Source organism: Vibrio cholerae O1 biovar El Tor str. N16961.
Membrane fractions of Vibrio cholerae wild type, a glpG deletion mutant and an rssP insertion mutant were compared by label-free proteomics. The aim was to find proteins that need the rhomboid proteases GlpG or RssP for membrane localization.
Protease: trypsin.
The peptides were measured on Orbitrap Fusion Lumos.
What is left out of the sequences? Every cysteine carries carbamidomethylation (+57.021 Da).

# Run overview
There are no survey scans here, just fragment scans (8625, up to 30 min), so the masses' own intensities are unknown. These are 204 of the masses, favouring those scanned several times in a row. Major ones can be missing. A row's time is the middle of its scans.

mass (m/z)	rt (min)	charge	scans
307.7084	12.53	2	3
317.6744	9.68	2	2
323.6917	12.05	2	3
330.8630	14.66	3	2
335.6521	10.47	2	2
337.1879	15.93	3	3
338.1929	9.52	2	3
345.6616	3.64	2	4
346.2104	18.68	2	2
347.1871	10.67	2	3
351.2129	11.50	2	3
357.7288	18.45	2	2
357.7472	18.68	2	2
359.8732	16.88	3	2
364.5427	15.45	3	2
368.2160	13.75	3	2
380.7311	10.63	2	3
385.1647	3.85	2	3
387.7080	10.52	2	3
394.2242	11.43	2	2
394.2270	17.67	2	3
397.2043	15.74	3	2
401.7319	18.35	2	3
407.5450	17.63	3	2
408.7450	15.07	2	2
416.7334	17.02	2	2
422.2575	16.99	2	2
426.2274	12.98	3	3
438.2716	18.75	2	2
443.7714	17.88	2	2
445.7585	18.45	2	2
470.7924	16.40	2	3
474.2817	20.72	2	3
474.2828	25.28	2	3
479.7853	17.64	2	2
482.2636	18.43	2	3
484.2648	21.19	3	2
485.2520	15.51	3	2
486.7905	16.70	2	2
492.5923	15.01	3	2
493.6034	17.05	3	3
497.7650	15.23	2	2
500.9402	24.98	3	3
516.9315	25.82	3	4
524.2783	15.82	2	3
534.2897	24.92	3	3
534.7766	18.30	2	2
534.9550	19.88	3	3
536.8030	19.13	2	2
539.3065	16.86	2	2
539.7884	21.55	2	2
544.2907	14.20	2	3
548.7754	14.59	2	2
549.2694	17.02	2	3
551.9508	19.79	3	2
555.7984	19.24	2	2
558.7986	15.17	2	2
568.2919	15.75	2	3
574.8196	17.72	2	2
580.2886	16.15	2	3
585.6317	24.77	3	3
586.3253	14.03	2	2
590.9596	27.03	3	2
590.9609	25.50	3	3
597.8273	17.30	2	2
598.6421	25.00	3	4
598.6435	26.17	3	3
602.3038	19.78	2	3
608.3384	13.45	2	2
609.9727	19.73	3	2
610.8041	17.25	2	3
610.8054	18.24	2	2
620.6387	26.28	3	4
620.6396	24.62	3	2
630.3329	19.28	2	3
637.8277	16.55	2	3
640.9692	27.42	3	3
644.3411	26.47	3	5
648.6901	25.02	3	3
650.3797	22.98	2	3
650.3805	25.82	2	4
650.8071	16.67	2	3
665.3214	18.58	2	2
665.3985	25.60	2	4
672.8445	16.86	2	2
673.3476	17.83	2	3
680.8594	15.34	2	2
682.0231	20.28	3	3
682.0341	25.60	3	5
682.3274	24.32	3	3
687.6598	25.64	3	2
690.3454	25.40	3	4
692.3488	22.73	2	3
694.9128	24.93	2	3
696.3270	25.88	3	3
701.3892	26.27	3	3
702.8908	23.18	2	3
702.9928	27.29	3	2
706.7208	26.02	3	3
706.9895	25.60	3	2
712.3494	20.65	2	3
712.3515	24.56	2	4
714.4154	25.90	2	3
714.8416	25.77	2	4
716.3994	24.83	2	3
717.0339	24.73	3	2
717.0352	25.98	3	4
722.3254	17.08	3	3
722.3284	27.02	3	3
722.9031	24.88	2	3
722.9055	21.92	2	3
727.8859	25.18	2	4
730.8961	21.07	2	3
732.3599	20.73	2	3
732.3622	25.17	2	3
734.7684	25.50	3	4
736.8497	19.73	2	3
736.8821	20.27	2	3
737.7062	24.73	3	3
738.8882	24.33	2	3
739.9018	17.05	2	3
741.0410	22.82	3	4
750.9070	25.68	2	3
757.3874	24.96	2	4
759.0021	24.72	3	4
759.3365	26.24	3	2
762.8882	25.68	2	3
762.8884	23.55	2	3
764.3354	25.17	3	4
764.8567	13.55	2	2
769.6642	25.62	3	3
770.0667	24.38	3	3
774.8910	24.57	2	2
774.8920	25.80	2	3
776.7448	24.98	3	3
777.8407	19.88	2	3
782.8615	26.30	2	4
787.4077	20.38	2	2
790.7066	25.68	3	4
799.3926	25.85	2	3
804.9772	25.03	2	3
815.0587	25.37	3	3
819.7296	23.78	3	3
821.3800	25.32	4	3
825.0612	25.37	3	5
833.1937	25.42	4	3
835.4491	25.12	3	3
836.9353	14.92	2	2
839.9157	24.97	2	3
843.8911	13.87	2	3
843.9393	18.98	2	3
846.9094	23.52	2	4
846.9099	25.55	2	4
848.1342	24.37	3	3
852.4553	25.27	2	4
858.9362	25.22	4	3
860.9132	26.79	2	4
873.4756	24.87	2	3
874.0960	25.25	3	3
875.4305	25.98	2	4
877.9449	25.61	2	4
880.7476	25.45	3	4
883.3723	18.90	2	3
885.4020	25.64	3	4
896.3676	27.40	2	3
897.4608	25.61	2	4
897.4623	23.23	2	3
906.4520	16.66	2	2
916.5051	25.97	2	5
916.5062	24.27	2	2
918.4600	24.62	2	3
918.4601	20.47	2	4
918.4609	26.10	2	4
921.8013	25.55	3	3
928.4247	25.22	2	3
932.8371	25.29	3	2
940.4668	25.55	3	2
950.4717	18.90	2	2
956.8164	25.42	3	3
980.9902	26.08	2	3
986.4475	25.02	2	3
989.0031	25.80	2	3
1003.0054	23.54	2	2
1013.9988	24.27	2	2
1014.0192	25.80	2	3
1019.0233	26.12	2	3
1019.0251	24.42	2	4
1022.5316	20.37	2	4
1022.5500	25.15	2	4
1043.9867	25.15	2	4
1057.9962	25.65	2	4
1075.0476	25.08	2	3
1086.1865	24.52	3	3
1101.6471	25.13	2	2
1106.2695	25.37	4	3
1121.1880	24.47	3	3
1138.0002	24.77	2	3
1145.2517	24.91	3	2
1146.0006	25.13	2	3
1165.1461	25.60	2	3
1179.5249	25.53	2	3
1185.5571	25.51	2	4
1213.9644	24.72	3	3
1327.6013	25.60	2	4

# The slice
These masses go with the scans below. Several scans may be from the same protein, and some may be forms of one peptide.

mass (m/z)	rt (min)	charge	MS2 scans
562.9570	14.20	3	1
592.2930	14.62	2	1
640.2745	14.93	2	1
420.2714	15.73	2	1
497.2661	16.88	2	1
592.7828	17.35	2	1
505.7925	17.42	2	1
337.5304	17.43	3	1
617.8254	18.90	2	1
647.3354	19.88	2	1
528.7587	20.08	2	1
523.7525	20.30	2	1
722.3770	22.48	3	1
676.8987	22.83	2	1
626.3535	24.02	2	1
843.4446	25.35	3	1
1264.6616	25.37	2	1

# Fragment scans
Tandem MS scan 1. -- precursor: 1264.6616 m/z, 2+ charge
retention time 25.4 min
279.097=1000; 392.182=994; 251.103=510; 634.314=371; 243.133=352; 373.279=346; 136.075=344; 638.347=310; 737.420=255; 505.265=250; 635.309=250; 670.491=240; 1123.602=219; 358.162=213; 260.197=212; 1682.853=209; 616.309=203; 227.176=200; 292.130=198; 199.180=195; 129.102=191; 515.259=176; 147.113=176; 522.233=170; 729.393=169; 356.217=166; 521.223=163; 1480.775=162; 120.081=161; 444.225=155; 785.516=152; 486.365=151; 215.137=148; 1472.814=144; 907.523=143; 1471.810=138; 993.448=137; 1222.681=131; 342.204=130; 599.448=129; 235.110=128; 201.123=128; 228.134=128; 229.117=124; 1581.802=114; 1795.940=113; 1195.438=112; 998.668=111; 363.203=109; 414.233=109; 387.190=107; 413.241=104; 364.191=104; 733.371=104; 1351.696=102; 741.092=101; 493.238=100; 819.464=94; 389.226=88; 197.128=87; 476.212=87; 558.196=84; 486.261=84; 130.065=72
Candidates:
  SFGVAATLVTTEEVSEAVVYNLTK (98%)
Source protein: Immunogenic protein (VC_0430, Q9KUT5)
Assignments: 147.113 = y1 | 638.347 = y5 | 737.420 = y6 | 907.523 = y8 | 1123.602 = y10 | 1222.681 = y11 | 1351.696 = y12 | 1480.775 = y13 | 1581.802 = y14 | 1682.853 = y15 | 235.110 = b2 | 292.130 = b3 | 634.314 = b7 | 129.102 = y1-H2O | 819.464 = y7-NH3 | 444.225 = b5-H2O | 515.259 = b6-H2O | 616.309 = b7-H2O | 729.393 = b8-H2O | 228.134 = internal GVA | 358.162 = internal EEV | 387.190 = internal VSEA | 120.081 = immonium F | 136.075 = immonium Y
Another precursor seems to contribute: DYILEVEEGSDM[Oxidation]MVLDALILLK [z=2] - 260.197 = y2 | 279.097 = b2 | 373.279 = y3 | 392.182 = b3 | 486.365 = y4 | 505.265 = b4 | 599.448 = y5 | 670.491 = y6 | 785.516 = y7

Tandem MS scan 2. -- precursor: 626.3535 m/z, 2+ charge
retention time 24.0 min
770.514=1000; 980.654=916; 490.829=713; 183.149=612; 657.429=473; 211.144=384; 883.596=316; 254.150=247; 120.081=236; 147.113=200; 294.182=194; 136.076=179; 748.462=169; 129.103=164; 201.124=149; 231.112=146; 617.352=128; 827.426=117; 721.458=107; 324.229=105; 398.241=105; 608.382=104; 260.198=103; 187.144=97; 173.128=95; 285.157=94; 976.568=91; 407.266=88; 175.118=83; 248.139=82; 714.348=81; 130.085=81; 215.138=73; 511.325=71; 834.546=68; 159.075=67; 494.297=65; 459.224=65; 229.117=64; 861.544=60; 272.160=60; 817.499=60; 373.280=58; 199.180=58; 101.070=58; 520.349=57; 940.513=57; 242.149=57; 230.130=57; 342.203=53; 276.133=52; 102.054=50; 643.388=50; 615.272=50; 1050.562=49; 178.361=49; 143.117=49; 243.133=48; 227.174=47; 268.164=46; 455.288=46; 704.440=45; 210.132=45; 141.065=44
Candidates:
  QFDIEVIIFK (99%)
Source protein: Peptidoglycan binding protein CsiV (VC_1887, Q9KQW1)
Assignments: 147.113 = y1 | 294.182 = y2 | 407.266 = y3 | 520.349 = y4 | 748.462 = y6 | 861.544 = y7 | 976.568 = y8 | 276.133 = b2 | 129.103 = y1-H2O | 130.085 = y1-NH3 | 615.272 = b5-H2O | 714.348 = b6-H2O | 827.426 = b7-H2O | 940.513 = b8-H2O | 101.070 = a1 | 248.139 = a2 | 617.352 = parent-H2O^2 | 102.054 = immonium E | 120.081 = immonium F
Another precursor seems to contribute: ASLPILGNLLLK [z=2] - 159.075 = b2 | 260.198 = y2 | 272.160 = b3 | 373.280 = y3 | 657.429 = y6 | 770.514 = y7 | 883.596 = y8 | 980.654 = y9

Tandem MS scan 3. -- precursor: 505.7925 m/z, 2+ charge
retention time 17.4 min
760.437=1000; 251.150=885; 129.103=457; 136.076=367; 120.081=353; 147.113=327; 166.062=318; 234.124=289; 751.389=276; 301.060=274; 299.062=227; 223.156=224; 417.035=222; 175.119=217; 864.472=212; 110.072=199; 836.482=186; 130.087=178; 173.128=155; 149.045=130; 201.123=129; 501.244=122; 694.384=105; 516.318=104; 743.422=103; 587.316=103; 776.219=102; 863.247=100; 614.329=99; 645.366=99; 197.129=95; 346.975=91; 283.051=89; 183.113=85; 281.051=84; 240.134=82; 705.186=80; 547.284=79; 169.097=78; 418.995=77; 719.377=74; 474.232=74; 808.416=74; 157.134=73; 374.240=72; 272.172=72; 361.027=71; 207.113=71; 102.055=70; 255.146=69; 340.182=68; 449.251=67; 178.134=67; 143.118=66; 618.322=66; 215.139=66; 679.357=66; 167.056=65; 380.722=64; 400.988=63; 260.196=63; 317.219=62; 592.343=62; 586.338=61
Candidates:
  LHPAFANLK (99%)
Source protein: Immunogenic protein (VC_0430, Q9KUT5)
Assignments: 147.113 = y1 | 260.196 = y2 | 374.240 = y3 | 592.343 = y5 | 760.437 = y7 | 380.722 = y7^2 | 449.251 = y8^2 | 251.150 = b2 | 751.389 = b7 | 864.472 = b8 | 129.103 = y1-H2O | 130.087 = y1-NH3 | 223.156 = a2 | 836.482 = a8 | 169.097 = internal PA | 501.244 = internal PAFAN | 614.329 = internal PAFANL | 110.072 = immonium H | 120.081 = immonium F

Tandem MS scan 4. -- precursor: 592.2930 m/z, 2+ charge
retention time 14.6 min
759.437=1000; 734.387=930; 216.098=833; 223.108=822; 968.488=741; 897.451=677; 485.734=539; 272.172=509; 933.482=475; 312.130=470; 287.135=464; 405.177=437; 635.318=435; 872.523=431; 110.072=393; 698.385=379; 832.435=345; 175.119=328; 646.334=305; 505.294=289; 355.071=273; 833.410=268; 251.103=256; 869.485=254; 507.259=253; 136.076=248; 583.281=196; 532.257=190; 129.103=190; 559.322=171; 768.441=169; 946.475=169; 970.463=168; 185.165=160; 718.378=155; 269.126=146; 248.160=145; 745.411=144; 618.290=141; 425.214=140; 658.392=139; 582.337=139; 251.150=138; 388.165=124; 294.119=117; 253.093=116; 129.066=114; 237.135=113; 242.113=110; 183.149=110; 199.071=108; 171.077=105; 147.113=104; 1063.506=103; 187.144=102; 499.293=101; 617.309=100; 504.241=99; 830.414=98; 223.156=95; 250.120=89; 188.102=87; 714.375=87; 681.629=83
Candidates:
  TNAYVQCVTK (99%)
Source protein: Peptidase M48 domain-containing protein (VC_A0581, Q9KM08)
Assignments: 147.113 = y1 | 248.160 = y2 | 507.259 = y4 | 635.318 = y5 | 734.387 = y6 | 897.451 = y7 | 968.488 = y8 | 216.098 = b2 | 287.135 = b3 | 129.103 = y1-H2O | 617.309 = y5-H2O | 618.290 = y5-NH3 | 199.071 = b2-NH3 | 269.126 = b3-H2O | 188.102 = a2 | 388.165 = internal VQC | 136.076 = immonium Y
Another precursor seems to contribute: SSHITVVVADR [z=2] - 175.119 = y1 | 312.130 = b3 | 425.214 = b4 | 559.322 = y5 | 658.392 = y6 | 759.437 = y7 | 872.523 = y8

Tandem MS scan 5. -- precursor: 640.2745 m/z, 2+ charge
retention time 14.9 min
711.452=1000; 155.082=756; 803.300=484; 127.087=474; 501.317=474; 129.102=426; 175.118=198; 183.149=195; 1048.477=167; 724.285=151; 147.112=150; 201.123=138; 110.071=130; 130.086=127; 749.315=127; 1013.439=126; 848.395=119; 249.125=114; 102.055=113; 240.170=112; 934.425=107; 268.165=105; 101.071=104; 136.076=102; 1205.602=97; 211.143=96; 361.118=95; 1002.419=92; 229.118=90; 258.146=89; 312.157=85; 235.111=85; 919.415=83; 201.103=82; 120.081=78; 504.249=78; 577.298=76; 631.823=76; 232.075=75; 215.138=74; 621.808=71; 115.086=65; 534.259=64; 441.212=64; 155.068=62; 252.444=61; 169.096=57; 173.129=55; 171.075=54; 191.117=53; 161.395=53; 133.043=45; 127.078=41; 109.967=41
Candidates:
  ACEAVDECIGR (90%)
Source protein: 2,3-bisphosphoglycerate-independent phosphoglycerate mutase (gpmI, Q9KV22)
Assignments: 175.118 = y1 | 749.315 = y6 | 848.395 = y7 | 919.415 = y8 | 1048.477 = y9 | 232.075 = b2 | 361.118 = b3 | 102.055 = immonium E | 133.043 = immonium C(cam)

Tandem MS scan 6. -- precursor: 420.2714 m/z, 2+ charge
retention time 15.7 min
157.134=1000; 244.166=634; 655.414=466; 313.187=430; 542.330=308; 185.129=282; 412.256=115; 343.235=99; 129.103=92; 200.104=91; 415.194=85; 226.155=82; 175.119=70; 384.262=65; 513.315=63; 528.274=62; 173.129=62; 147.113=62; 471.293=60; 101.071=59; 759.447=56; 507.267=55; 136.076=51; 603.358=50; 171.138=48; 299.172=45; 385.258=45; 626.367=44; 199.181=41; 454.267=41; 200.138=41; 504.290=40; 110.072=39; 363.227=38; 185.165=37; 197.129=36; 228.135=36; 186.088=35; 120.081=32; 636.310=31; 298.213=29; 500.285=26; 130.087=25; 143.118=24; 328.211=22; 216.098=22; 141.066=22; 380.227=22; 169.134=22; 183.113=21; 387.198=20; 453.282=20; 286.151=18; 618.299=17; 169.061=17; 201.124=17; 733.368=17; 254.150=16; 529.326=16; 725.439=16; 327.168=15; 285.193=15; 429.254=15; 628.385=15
Candidates:
  AIIAQVPK (99%)
Source protein: Peptidase M48 domain-containing protein (VC_A0581, Q9KM08)
Assignments: 147.113 = y1 | 244.166 = y2 | 343.235 = y3 | 471.293 = y4 | 542.330 = y5 | 655.414 = y6 | 328.211 = y6^2 | 185.129 = b2 | 298.213 = b3 | 129.103 = y1-H2O | 130.087 = y1-NH3 | 226.155 = y2-H2O | 453.282 = y4-H2O | 454.267 = y4-NH3 | 157.134 = a2 | 169.134 = internal VP-CO | 197.129 = internal VP | 200.104 = internal AQ | 200.138 = internal QV-CO | 228.135 = internal QV | 299.172 = internal AQV | 313.187 = internal IAQ | 412.256 = internal IAQV | 101.071 = immonium Q

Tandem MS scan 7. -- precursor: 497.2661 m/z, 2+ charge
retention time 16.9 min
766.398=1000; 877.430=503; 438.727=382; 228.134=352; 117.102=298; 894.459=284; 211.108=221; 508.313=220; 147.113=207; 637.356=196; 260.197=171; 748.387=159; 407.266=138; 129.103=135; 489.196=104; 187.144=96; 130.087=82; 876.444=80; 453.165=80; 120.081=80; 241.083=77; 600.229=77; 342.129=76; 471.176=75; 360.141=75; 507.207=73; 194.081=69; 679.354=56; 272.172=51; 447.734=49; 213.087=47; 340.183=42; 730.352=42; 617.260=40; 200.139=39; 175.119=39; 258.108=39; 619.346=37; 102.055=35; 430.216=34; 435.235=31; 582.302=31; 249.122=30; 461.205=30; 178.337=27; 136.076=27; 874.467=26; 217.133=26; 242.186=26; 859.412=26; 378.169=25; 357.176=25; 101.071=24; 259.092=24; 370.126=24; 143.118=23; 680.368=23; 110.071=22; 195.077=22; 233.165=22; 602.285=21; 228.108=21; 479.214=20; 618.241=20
Candidates:
  VQEETFLK (99%)
Source protein: Peptidoglycan binding protein CsiV (VC_1887, Q9KQW1)
Assignments: 147.113 = y1 | 260.197 = y2 | 407.266 = y3 | 508.313 = y4 | 637.356 = y5 | 766.398 = y6 | 894.459 = y7 | 447.734 = y7^2 | 228.134 = b2 | 357.176 = b3 | 129.103 = y1-H2O | 130.087 = y1-NH3 | 242.186 = y2-H2O | 619.346 = y5-H2O | 748.387 = y6-H2O | 876.444 = y7-H2O | 877.430 = y7-NH3 | 438.727 = y7-H2O^2 | 211.108 = b2-NH3 | 200.139 = a2 | 241.083 = internal EE-H2O | 249.122 = internal TF | 258.108 = internal QE | 259.092 = internal EE | 342.129 = internal EET-H2O | 360.141 = internal EET | 378.169 = internal ETF | 507.207 = internal EETF | 101.071 = immonium Q | 102.055 = immonium E | 120.081 = immonium F

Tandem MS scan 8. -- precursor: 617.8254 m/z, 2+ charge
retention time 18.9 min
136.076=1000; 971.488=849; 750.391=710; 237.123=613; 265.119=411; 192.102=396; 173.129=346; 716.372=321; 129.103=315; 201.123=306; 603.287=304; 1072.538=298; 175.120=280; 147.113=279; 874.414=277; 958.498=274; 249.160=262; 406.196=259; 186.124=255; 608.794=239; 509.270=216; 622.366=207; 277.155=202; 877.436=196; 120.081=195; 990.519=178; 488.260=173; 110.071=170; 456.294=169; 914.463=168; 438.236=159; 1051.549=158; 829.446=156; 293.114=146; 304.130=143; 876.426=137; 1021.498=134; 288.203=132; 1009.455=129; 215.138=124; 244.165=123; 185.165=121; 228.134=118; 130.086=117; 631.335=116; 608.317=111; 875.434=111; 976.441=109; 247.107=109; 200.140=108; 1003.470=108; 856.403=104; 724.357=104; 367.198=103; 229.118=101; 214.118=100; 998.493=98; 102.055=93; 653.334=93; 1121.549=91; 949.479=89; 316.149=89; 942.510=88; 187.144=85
Candidates:
  IYELIDGQQR (99%)
Source protein: DUF262 domain-containing protein (VC_1766, Q9KR77)
Assignments: 175.120 = y1 | 488.260 = y4 | 603.287 = y5 | 716.372 = y6 | 829.446 = y7 | 958.498 = y8 | 1121.549 = y9 | 277.155 = b2 | 406.196 = b3 | 914.463 = b8-H2O | 249.160 = a2 | 102.055 = immonium E | 136.076 = immonium Y
Another precursor seems to contribute: ISDLSATISTLPPHQGSK [z=3] - 147.113 = y1 | 201.123 = b2 | 316.149 = b3 | 653.334 = y6 | 750.391 = y7 | 1051.549 = y10

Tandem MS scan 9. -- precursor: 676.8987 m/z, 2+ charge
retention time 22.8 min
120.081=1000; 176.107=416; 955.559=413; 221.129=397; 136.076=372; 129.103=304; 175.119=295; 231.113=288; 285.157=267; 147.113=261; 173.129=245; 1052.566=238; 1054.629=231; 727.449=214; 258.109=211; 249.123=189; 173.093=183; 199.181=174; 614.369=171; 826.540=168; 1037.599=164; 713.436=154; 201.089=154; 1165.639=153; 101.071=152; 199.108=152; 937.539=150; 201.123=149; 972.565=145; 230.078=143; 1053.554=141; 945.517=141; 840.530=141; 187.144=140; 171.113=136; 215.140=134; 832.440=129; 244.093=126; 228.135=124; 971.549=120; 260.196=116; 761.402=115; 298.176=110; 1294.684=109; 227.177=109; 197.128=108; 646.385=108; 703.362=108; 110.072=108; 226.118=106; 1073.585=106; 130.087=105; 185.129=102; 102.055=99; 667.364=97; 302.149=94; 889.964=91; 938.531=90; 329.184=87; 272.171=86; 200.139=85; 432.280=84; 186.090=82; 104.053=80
Candidates:
  LGNIDLLQLTPR (99%)
Source protein: Peptide ABC transporter, ATP-binding protein (VC_1683, Q9KRF9)
Assignments: 175.119 = y1 | 272.171 = y2 | 614.369 = y5 | 727.449 = y6 | 840.530 = y7 | 955.559 = y8 | 171.113 = b2 | 285.157 = b3 | 937.539 = y8-H2O | 938.531 = y8-NH3 | 101.071 = immonium Q

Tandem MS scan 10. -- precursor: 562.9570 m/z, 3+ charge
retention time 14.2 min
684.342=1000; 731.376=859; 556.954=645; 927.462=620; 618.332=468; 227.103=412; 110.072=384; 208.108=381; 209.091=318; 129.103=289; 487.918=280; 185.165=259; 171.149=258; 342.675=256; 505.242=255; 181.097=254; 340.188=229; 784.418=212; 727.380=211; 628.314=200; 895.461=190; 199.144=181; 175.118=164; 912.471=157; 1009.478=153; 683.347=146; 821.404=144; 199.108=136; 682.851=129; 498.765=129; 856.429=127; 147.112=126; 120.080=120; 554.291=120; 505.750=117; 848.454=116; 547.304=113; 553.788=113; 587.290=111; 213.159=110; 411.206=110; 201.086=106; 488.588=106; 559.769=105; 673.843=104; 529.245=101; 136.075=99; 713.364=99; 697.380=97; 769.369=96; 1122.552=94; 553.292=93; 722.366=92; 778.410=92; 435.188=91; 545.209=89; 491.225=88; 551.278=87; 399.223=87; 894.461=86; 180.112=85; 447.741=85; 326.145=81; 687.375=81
Candidates:
  QPPELLSTHPSHSTR (99%)
Source protein: Peptidase M48 domain-containing protein (VC_A0581, Q9KM08)
Assignments: 175.118 = y1 | 587.290 = y5 | 684.342 = y6 | 342.675 = y6^2 | 821.404 = y7 | 411.206 = y7^2 | 1009.478 = y9 | 505.242 = y9^2 | 1122.552 = y10 | 618.332 = y11^2 | 682.851 = y12^2 | 731.376 = y13^2 | 487.918 = y13^3 | 673.843 = y12-H2O^2 | 722.366 = y13-H2O^2 | 208.108 = b2-H2O | 209.091 = b2-NH3 | 435.188 = b4-NH3 | 848.454 = b8-H2O | 556.954 = parent-H2O^3 | 199.108 = internal PE-CO | 227.103 = internal PE | 326.145 = internal STH | 340.188 = internal PEL | 110.072 = immonium H | 683.347 = y12^2+i

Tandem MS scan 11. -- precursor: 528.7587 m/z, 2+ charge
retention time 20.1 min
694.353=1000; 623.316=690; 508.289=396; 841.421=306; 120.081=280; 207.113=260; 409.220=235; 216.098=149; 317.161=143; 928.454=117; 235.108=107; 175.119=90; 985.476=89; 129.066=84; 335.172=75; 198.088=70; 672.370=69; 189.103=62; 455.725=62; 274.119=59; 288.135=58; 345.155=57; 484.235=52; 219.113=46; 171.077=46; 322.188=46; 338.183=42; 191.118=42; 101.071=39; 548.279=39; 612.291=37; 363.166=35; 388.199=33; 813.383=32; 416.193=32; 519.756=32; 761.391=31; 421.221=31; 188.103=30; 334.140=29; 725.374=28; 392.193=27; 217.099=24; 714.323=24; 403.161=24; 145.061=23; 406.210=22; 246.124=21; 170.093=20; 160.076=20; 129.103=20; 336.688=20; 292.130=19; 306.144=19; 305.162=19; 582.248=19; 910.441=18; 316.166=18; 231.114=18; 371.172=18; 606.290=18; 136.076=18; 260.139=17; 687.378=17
Candidates:
  AGSFADVSFR (99%)
Source protein: Peptidoglycan binding protein CsiV (VC_1887, Q9KQW1)
Assignments: 175.119 = y1 | 322.188 = y2 | 409.220 = y3 | 508.289 = y4 | 623.316 = y5 | 694.353 = y6 | 841.421 = y7 | 928.454 = y8 | 985.476 = y9 | 129.066 = b2 | 216.098 = b3 | 363.166 = b4 | 305.162 = y2-NH3 | 392.193 = y3-NH3 | 606.290 = y5-NH3 | 910.441 = y8-H2O | 455.725 = y8-H2O^2 | 484.235 = y9-H2O^2 | 198.088 = b3-H2O | 345.155 = b4-H2O | 416.193 = b5-H2O | 101.071 = a2 | 188.103 = a3 | 335.172 = a4 | 519.756 = parent-H2O^2 | 145.061 = internal GS | 191.118 = internal FA-CO | 207.113 = internal SF-CO | 217.099 = internal SF-H2O | 219.113 = internal FA | 235.108 = internal SF | 274.119 = internal GSF-H2O | 288.135 = internal SFA-H2O | 292.130 = internal GSF | 306.144 = internal SFA | 334.140 = internal FAD | 120.081 = immonium F

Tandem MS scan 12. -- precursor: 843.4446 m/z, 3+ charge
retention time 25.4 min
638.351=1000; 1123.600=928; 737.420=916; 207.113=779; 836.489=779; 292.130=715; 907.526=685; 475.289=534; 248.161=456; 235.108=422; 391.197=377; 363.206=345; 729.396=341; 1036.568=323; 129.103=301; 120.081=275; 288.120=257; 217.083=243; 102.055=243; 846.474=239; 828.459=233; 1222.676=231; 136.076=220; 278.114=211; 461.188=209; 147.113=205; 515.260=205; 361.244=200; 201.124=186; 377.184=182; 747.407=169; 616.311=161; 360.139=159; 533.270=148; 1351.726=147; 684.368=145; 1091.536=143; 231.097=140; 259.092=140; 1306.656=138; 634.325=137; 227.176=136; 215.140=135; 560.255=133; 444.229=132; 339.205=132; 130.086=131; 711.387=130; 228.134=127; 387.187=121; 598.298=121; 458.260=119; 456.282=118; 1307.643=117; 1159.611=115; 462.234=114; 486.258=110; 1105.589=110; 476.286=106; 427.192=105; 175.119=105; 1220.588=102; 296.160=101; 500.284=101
Same neutral mass as scan 1, in a different charge state and at about the same time. Shared peaks include that scan's b3, b7, y1, y5, y6, y8, y10 and y11.
Candidates:
  SFGVAATLVTTEEVSEAVVYNLTK (99%)
Source protein: Immunogenic protein (VC_0430, Q9KUT5)
Assignments: 147.113 = y1 | 248.161 = y2 | 361.244 = y3 | 475.289 = y4 | 638.351 = y5 | 737.420 = y6 | 836.489 = y7 | 907.526 = y8 | 1036.568 = y9 | 1123.600 = y10 | 1222.676 = y11 | 235.108 = b2 | 292.130 = b3 | 391.197 = b4 | 462.234 = b5 | 533.270 = b6 | 634.325 = b7 | 747.407 = b8 | 846.474 = b9 | 1306.656 = b13 | 129.103 = y1-H2O | 130.086 = y1-NH3 | 458.260 = y4-NH3 | 1105.589 = y10-H2O | 444.229 = b5-H2O | 515.260 = b6-H2O | 616.311 = b7-H2O | 729.396 = b8-H2O | 828.459 = b9-H2O | 1159.611 = b12-H2O | 207.113 = a2 | 363.206 = a4 | 201.124 = internal VT | 215.140 = internal TL | 217.083 = internal SE | 228.134 = internal NL | 231.097 = internal TE | 259.092 = internal EE | 278.114 = internal YN | 288.120 = internal SEA | 360.139 = internal TEE | 377.184 = internal VYN | 387.187 = internal VSEA | 461.188 = internal TTEE | 102.055 = immonium E | 120.081 = immonium F | 136.076 = immonium Y

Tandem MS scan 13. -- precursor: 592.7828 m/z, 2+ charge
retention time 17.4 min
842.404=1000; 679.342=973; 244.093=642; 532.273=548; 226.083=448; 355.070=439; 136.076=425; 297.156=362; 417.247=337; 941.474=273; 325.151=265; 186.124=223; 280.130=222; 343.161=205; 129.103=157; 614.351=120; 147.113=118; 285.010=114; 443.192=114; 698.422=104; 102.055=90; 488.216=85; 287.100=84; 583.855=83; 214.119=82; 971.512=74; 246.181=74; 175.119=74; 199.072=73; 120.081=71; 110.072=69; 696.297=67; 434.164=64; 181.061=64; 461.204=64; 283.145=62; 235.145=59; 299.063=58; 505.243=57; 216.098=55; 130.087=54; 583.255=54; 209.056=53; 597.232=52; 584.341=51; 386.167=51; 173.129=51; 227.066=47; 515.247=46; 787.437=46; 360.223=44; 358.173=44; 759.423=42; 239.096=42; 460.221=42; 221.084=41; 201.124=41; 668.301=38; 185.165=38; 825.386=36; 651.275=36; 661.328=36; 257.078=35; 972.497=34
Candidates:
  ENVYFDGNVK (99%)
Source protein: Pyrimidine/purine nucleoside phosphorylase (ppnP, Q9KKY0)
Assignments: 147.113 = y1 | 246.181 = y2 | 360.223 = y3 | 417.247 = y4 | 532.273 = y5 | 679.342 = y6 | 842.404 = y7 | 941.474 = y8 | 244.093 = b2 | 343.161 = b3 | 129.103 = y1-H2O | 130.087 = y1-NH3 | 515.247 = y5-NH3 | 661.328 = y6-H2O | 825.386 = y7-NH3 | 226.083 = b2-H2O | 227.066 = b2-NH3 | 325.151 = b3-H2O | 488.216 = b4-H2O | 102.055 = a1 | 216.098 = a2 | 186.124 = internal NV-CO | 214.119 = internal NV | 287.100 = internal DGN | 386.167 = internal DGNV | 120.081 = immonium F | 136.076 = immonium Y

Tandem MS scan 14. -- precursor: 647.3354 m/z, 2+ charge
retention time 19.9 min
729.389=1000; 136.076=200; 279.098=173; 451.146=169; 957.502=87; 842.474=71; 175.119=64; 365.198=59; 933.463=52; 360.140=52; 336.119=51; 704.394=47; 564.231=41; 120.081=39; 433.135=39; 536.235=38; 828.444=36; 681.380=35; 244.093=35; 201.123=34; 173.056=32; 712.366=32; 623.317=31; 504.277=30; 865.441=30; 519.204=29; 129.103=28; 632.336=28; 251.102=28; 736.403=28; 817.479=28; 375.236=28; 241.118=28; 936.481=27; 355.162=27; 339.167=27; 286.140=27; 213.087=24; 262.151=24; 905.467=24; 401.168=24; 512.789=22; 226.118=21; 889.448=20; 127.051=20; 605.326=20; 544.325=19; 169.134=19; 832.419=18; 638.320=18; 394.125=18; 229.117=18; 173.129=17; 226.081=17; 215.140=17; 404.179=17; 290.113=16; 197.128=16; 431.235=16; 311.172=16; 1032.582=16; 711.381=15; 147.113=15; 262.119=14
Candidates:
  [Gln->pyro-Glu]-QSAPVFHIQAGR (90%)
Source protein: Peptidoglycan binding protein CsiV (VC_1887, Q9KQW1)
Assignments: 175.119 = y1 | 431.235 = y4 | 544.325 = y5 | 681.380 = y6 | 828.444 = y7 | 512.789 = y9^2 | 504.277 = y9-NH3^2 | 120.081 = immonium F
Another precursor seems to contribute: GDYDIPQELSR [z=2] - 173.056 = b2 | 262.151 = y2 | 336.119 = b3 | 375.236 = y3 | 451.146 = b4 | 564.231 = b5 | 632.336 = y5 | 729.389 = y6 | 842.474 = y7 | 957.502 = y8

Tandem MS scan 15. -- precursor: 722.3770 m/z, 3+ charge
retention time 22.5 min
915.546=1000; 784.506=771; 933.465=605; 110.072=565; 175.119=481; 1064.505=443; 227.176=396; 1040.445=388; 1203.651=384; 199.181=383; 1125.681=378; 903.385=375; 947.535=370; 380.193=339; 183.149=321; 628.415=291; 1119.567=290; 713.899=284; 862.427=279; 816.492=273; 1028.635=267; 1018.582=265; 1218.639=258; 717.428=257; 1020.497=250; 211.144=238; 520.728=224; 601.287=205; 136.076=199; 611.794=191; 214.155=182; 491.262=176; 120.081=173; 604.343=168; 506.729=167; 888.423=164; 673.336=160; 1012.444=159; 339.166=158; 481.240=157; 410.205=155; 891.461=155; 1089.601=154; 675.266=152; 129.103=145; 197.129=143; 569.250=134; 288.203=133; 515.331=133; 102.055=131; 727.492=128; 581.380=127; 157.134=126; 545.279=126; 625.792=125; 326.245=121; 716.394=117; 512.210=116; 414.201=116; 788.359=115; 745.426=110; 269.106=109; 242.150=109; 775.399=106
Candidates:
  SGETHYLDHPLMGVIIQVR (99%)
Source protein: Peptidoglycan binding protein CsiV (VC_1887, Q9KQW1)
Assignments: 175.119 = y1 | 515.331 = y4 | 628.415 = y5 | 784.506 = y7 | 915.546 = y8 | 1028.635 = y9 | 1125.681 = y10 | 512.210 = b5 | 788.359 = b7 | 903.385 = b8 | 1040.445 = b9 | 520.728 = b9^2 | 569.250 = b10^2 | 625.792 = b11^2 | 1012.444 = a9 | 102.055 = immonium E | 110.072 = immonium H | 136.076 = immonium Y
Another precursor seems to contribute: LIVVENFSVEAPK [z=2] - 227.176 = b2 | 326.245 = b3 | 891.461 = y8 | 1020.497 = y9 | 1119.567 = y10 | 1218.639 = y11

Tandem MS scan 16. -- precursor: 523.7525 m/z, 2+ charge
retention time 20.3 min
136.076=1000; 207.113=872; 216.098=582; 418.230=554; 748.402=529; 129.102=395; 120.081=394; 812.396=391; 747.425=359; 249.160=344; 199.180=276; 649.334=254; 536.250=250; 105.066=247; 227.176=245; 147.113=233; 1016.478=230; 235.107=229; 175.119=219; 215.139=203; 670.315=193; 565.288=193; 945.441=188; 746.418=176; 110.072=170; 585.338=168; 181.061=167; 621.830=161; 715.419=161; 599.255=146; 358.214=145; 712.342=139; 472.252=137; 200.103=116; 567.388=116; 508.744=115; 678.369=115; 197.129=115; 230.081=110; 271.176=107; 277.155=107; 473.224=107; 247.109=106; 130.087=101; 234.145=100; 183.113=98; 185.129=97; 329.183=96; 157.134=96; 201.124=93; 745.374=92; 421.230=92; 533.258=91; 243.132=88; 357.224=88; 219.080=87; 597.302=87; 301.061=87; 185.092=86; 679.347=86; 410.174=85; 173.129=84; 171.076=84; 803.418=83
Candidates:
  SFYLDVM[Oxidation]R (99%)
Source protein: Uncharacterized protein (VC_A0322, Q9KML5)
Assignments: 175.119 = y1 | 536.250 = y4 | 649.334 = y5 | 812.396 = y6 | 235.107 = b2 | 357.224 = y3-CH4SO | 472.252 = y4-CH4SO | 585.338 = y5-CH4SO | 748.402 = y6-CH4SO | 207.113 = a2 | 120.081 = immonium F | 136.076 = immonium Y
Another precursor seems to contribute: SQLLLAFQHDPSSK [z=3] - 147.113 = y1 | 216.098 = b2 | 234.145 = y2 | 329.183 = b3 | 418.230 = y4 | 533.258 = y5 | 670.315 = y6 | 945.441 = y8 | 1016.478 = y9

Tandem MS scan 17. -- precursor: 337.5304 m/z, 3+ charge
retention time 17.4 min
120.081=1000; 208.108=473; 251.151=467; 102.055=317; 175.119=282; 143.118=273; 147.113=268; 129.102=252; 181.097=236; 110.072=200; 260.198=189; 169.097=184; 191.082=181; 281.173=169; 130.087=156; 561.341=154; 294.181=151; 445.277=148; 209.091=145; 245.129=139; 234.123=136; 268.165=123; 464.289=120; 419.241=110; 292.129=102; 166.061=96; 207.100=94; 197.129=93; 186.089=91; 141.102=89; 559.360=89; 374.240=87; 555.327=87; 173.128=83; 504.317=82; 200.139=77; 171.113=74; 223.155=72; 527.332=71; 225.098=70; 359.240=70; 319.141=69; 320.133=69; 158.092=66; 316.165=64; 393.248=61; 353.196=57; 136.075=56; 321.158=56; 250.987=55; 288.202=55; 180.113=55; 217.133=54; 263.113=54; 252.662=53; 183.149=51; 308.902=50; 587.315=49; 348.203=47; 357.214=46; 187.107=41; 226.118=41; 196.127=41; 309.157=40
The same neutral mass as scan 3, at another charge and at about the same time. Recurring here: scan 3's b2, y1, y2 and y3.
Candidates:
  LHPAFANLK (99%)
Source protein: Immunogenic protein (VC_0430, Q9KUT5)
Assignments: 147.113 = y1 | 260.198 = y2 | 374.240 = y3 | 445.277 = y4 | 251.151 = b2 | 348.203 = b3 | 419.241 = b4 | 129.102 = y1-H2O | 130.087 = y1-NH3 | 357.214 = y3-NH3 | 223.155 = a2 | 316.165 = internal PAF | 110.072 = immonium H | 120.081 = immonium F

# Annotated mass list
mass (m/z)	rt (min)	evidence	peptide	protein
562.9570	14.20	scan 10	QPPELLSTHPSHSTR	Peptidase M48 domain-containing protein (Q9KM08)
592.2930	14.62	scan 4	TNAYVQCVTK	Peptidase M48 domain-containing protein (Q9KM08)
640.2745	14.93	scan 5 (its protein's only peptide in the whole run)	ACEAVDECIGR	gpmI (rests on one peptide)
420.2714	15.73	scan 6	AIIAQVPK	Peptidase M48 domain-containing protein (Q9KM08)
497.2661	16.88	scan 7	VQEETFLK	Peptidoglycan binding protein CsiV (Q9KQW1)
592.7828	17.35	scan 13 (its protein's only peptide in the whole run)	ENVYFDGNVK	ppnP (rests on one peptide)
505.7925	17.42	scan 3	LHPAFANLK	Immunogenic protein (Q9KUT5)
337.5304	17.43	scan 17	LHPAFANLK	Immunogenic protein (Q9KUT5)
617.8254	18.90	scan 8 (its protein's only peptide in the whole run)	IYELIDGQQR	DUF262 domain-containing protein (Q9KR77) (rests on one peptide)
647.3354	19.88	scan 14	[Gln->pyro-Glu]-QSAPVFHIQAGR	Peptidoglycan binding protein CsiV (Q9KQW1)
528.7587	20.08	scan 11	AGSFADVSFR	Peptidoglycan binding protein CsiV (Q9KQW1)
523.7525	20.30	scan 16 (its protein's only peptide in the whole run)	SFYLDVM[Oxidation]R	Uncharacterized protein (Q9KML5) (rests on one peptide)
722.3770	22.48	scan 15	SGETHYLDHPLMGVIIQVR	Peptidoglycan binding protein CsiV (Q9KQW1)
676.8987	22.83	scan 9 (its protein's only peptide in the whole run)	LGNIDLLQLTPR	Peptide ABC transporter, ATP-binding protein (Q9KRF9) (rests on one peptide)
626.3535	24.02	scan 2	QFDIEVIIFK	Peptidoglycan binding protein CsiV (Q9KQW1)
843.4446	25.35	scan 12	SFGVAATLVTTEEVSEAVVYNLTK	Immunogenic protein (Q9KUT5)
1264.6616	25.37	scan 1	SFGVAATLVTTEEVSEAVVYNLTK	Immunogenic protein (Q9KUT5)

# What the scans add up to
- Scans 1, 3, 12 and 17: 2 peptides of Immunogenic protein (VC_0430, Q9KUT5). These scans cover residues 257-280 and 292-300 of its 328 residues.
- Scans 2, 7, 11, 14 and 15: 5 peptides of Peptidoglycan binding protein CsiV (VC_1887, Q9KQW1). These scans cover residues 33-42, 66-75, 119-130, 225-232 and 244-262 of its 266 residues.
- Scans 4, 6 and 10: 3 peptides of Peptidase M48 domain-containing protein (VC_A0581, Q9KM08). These scans cover residues 60-77 and 226-240 of its 263 residues.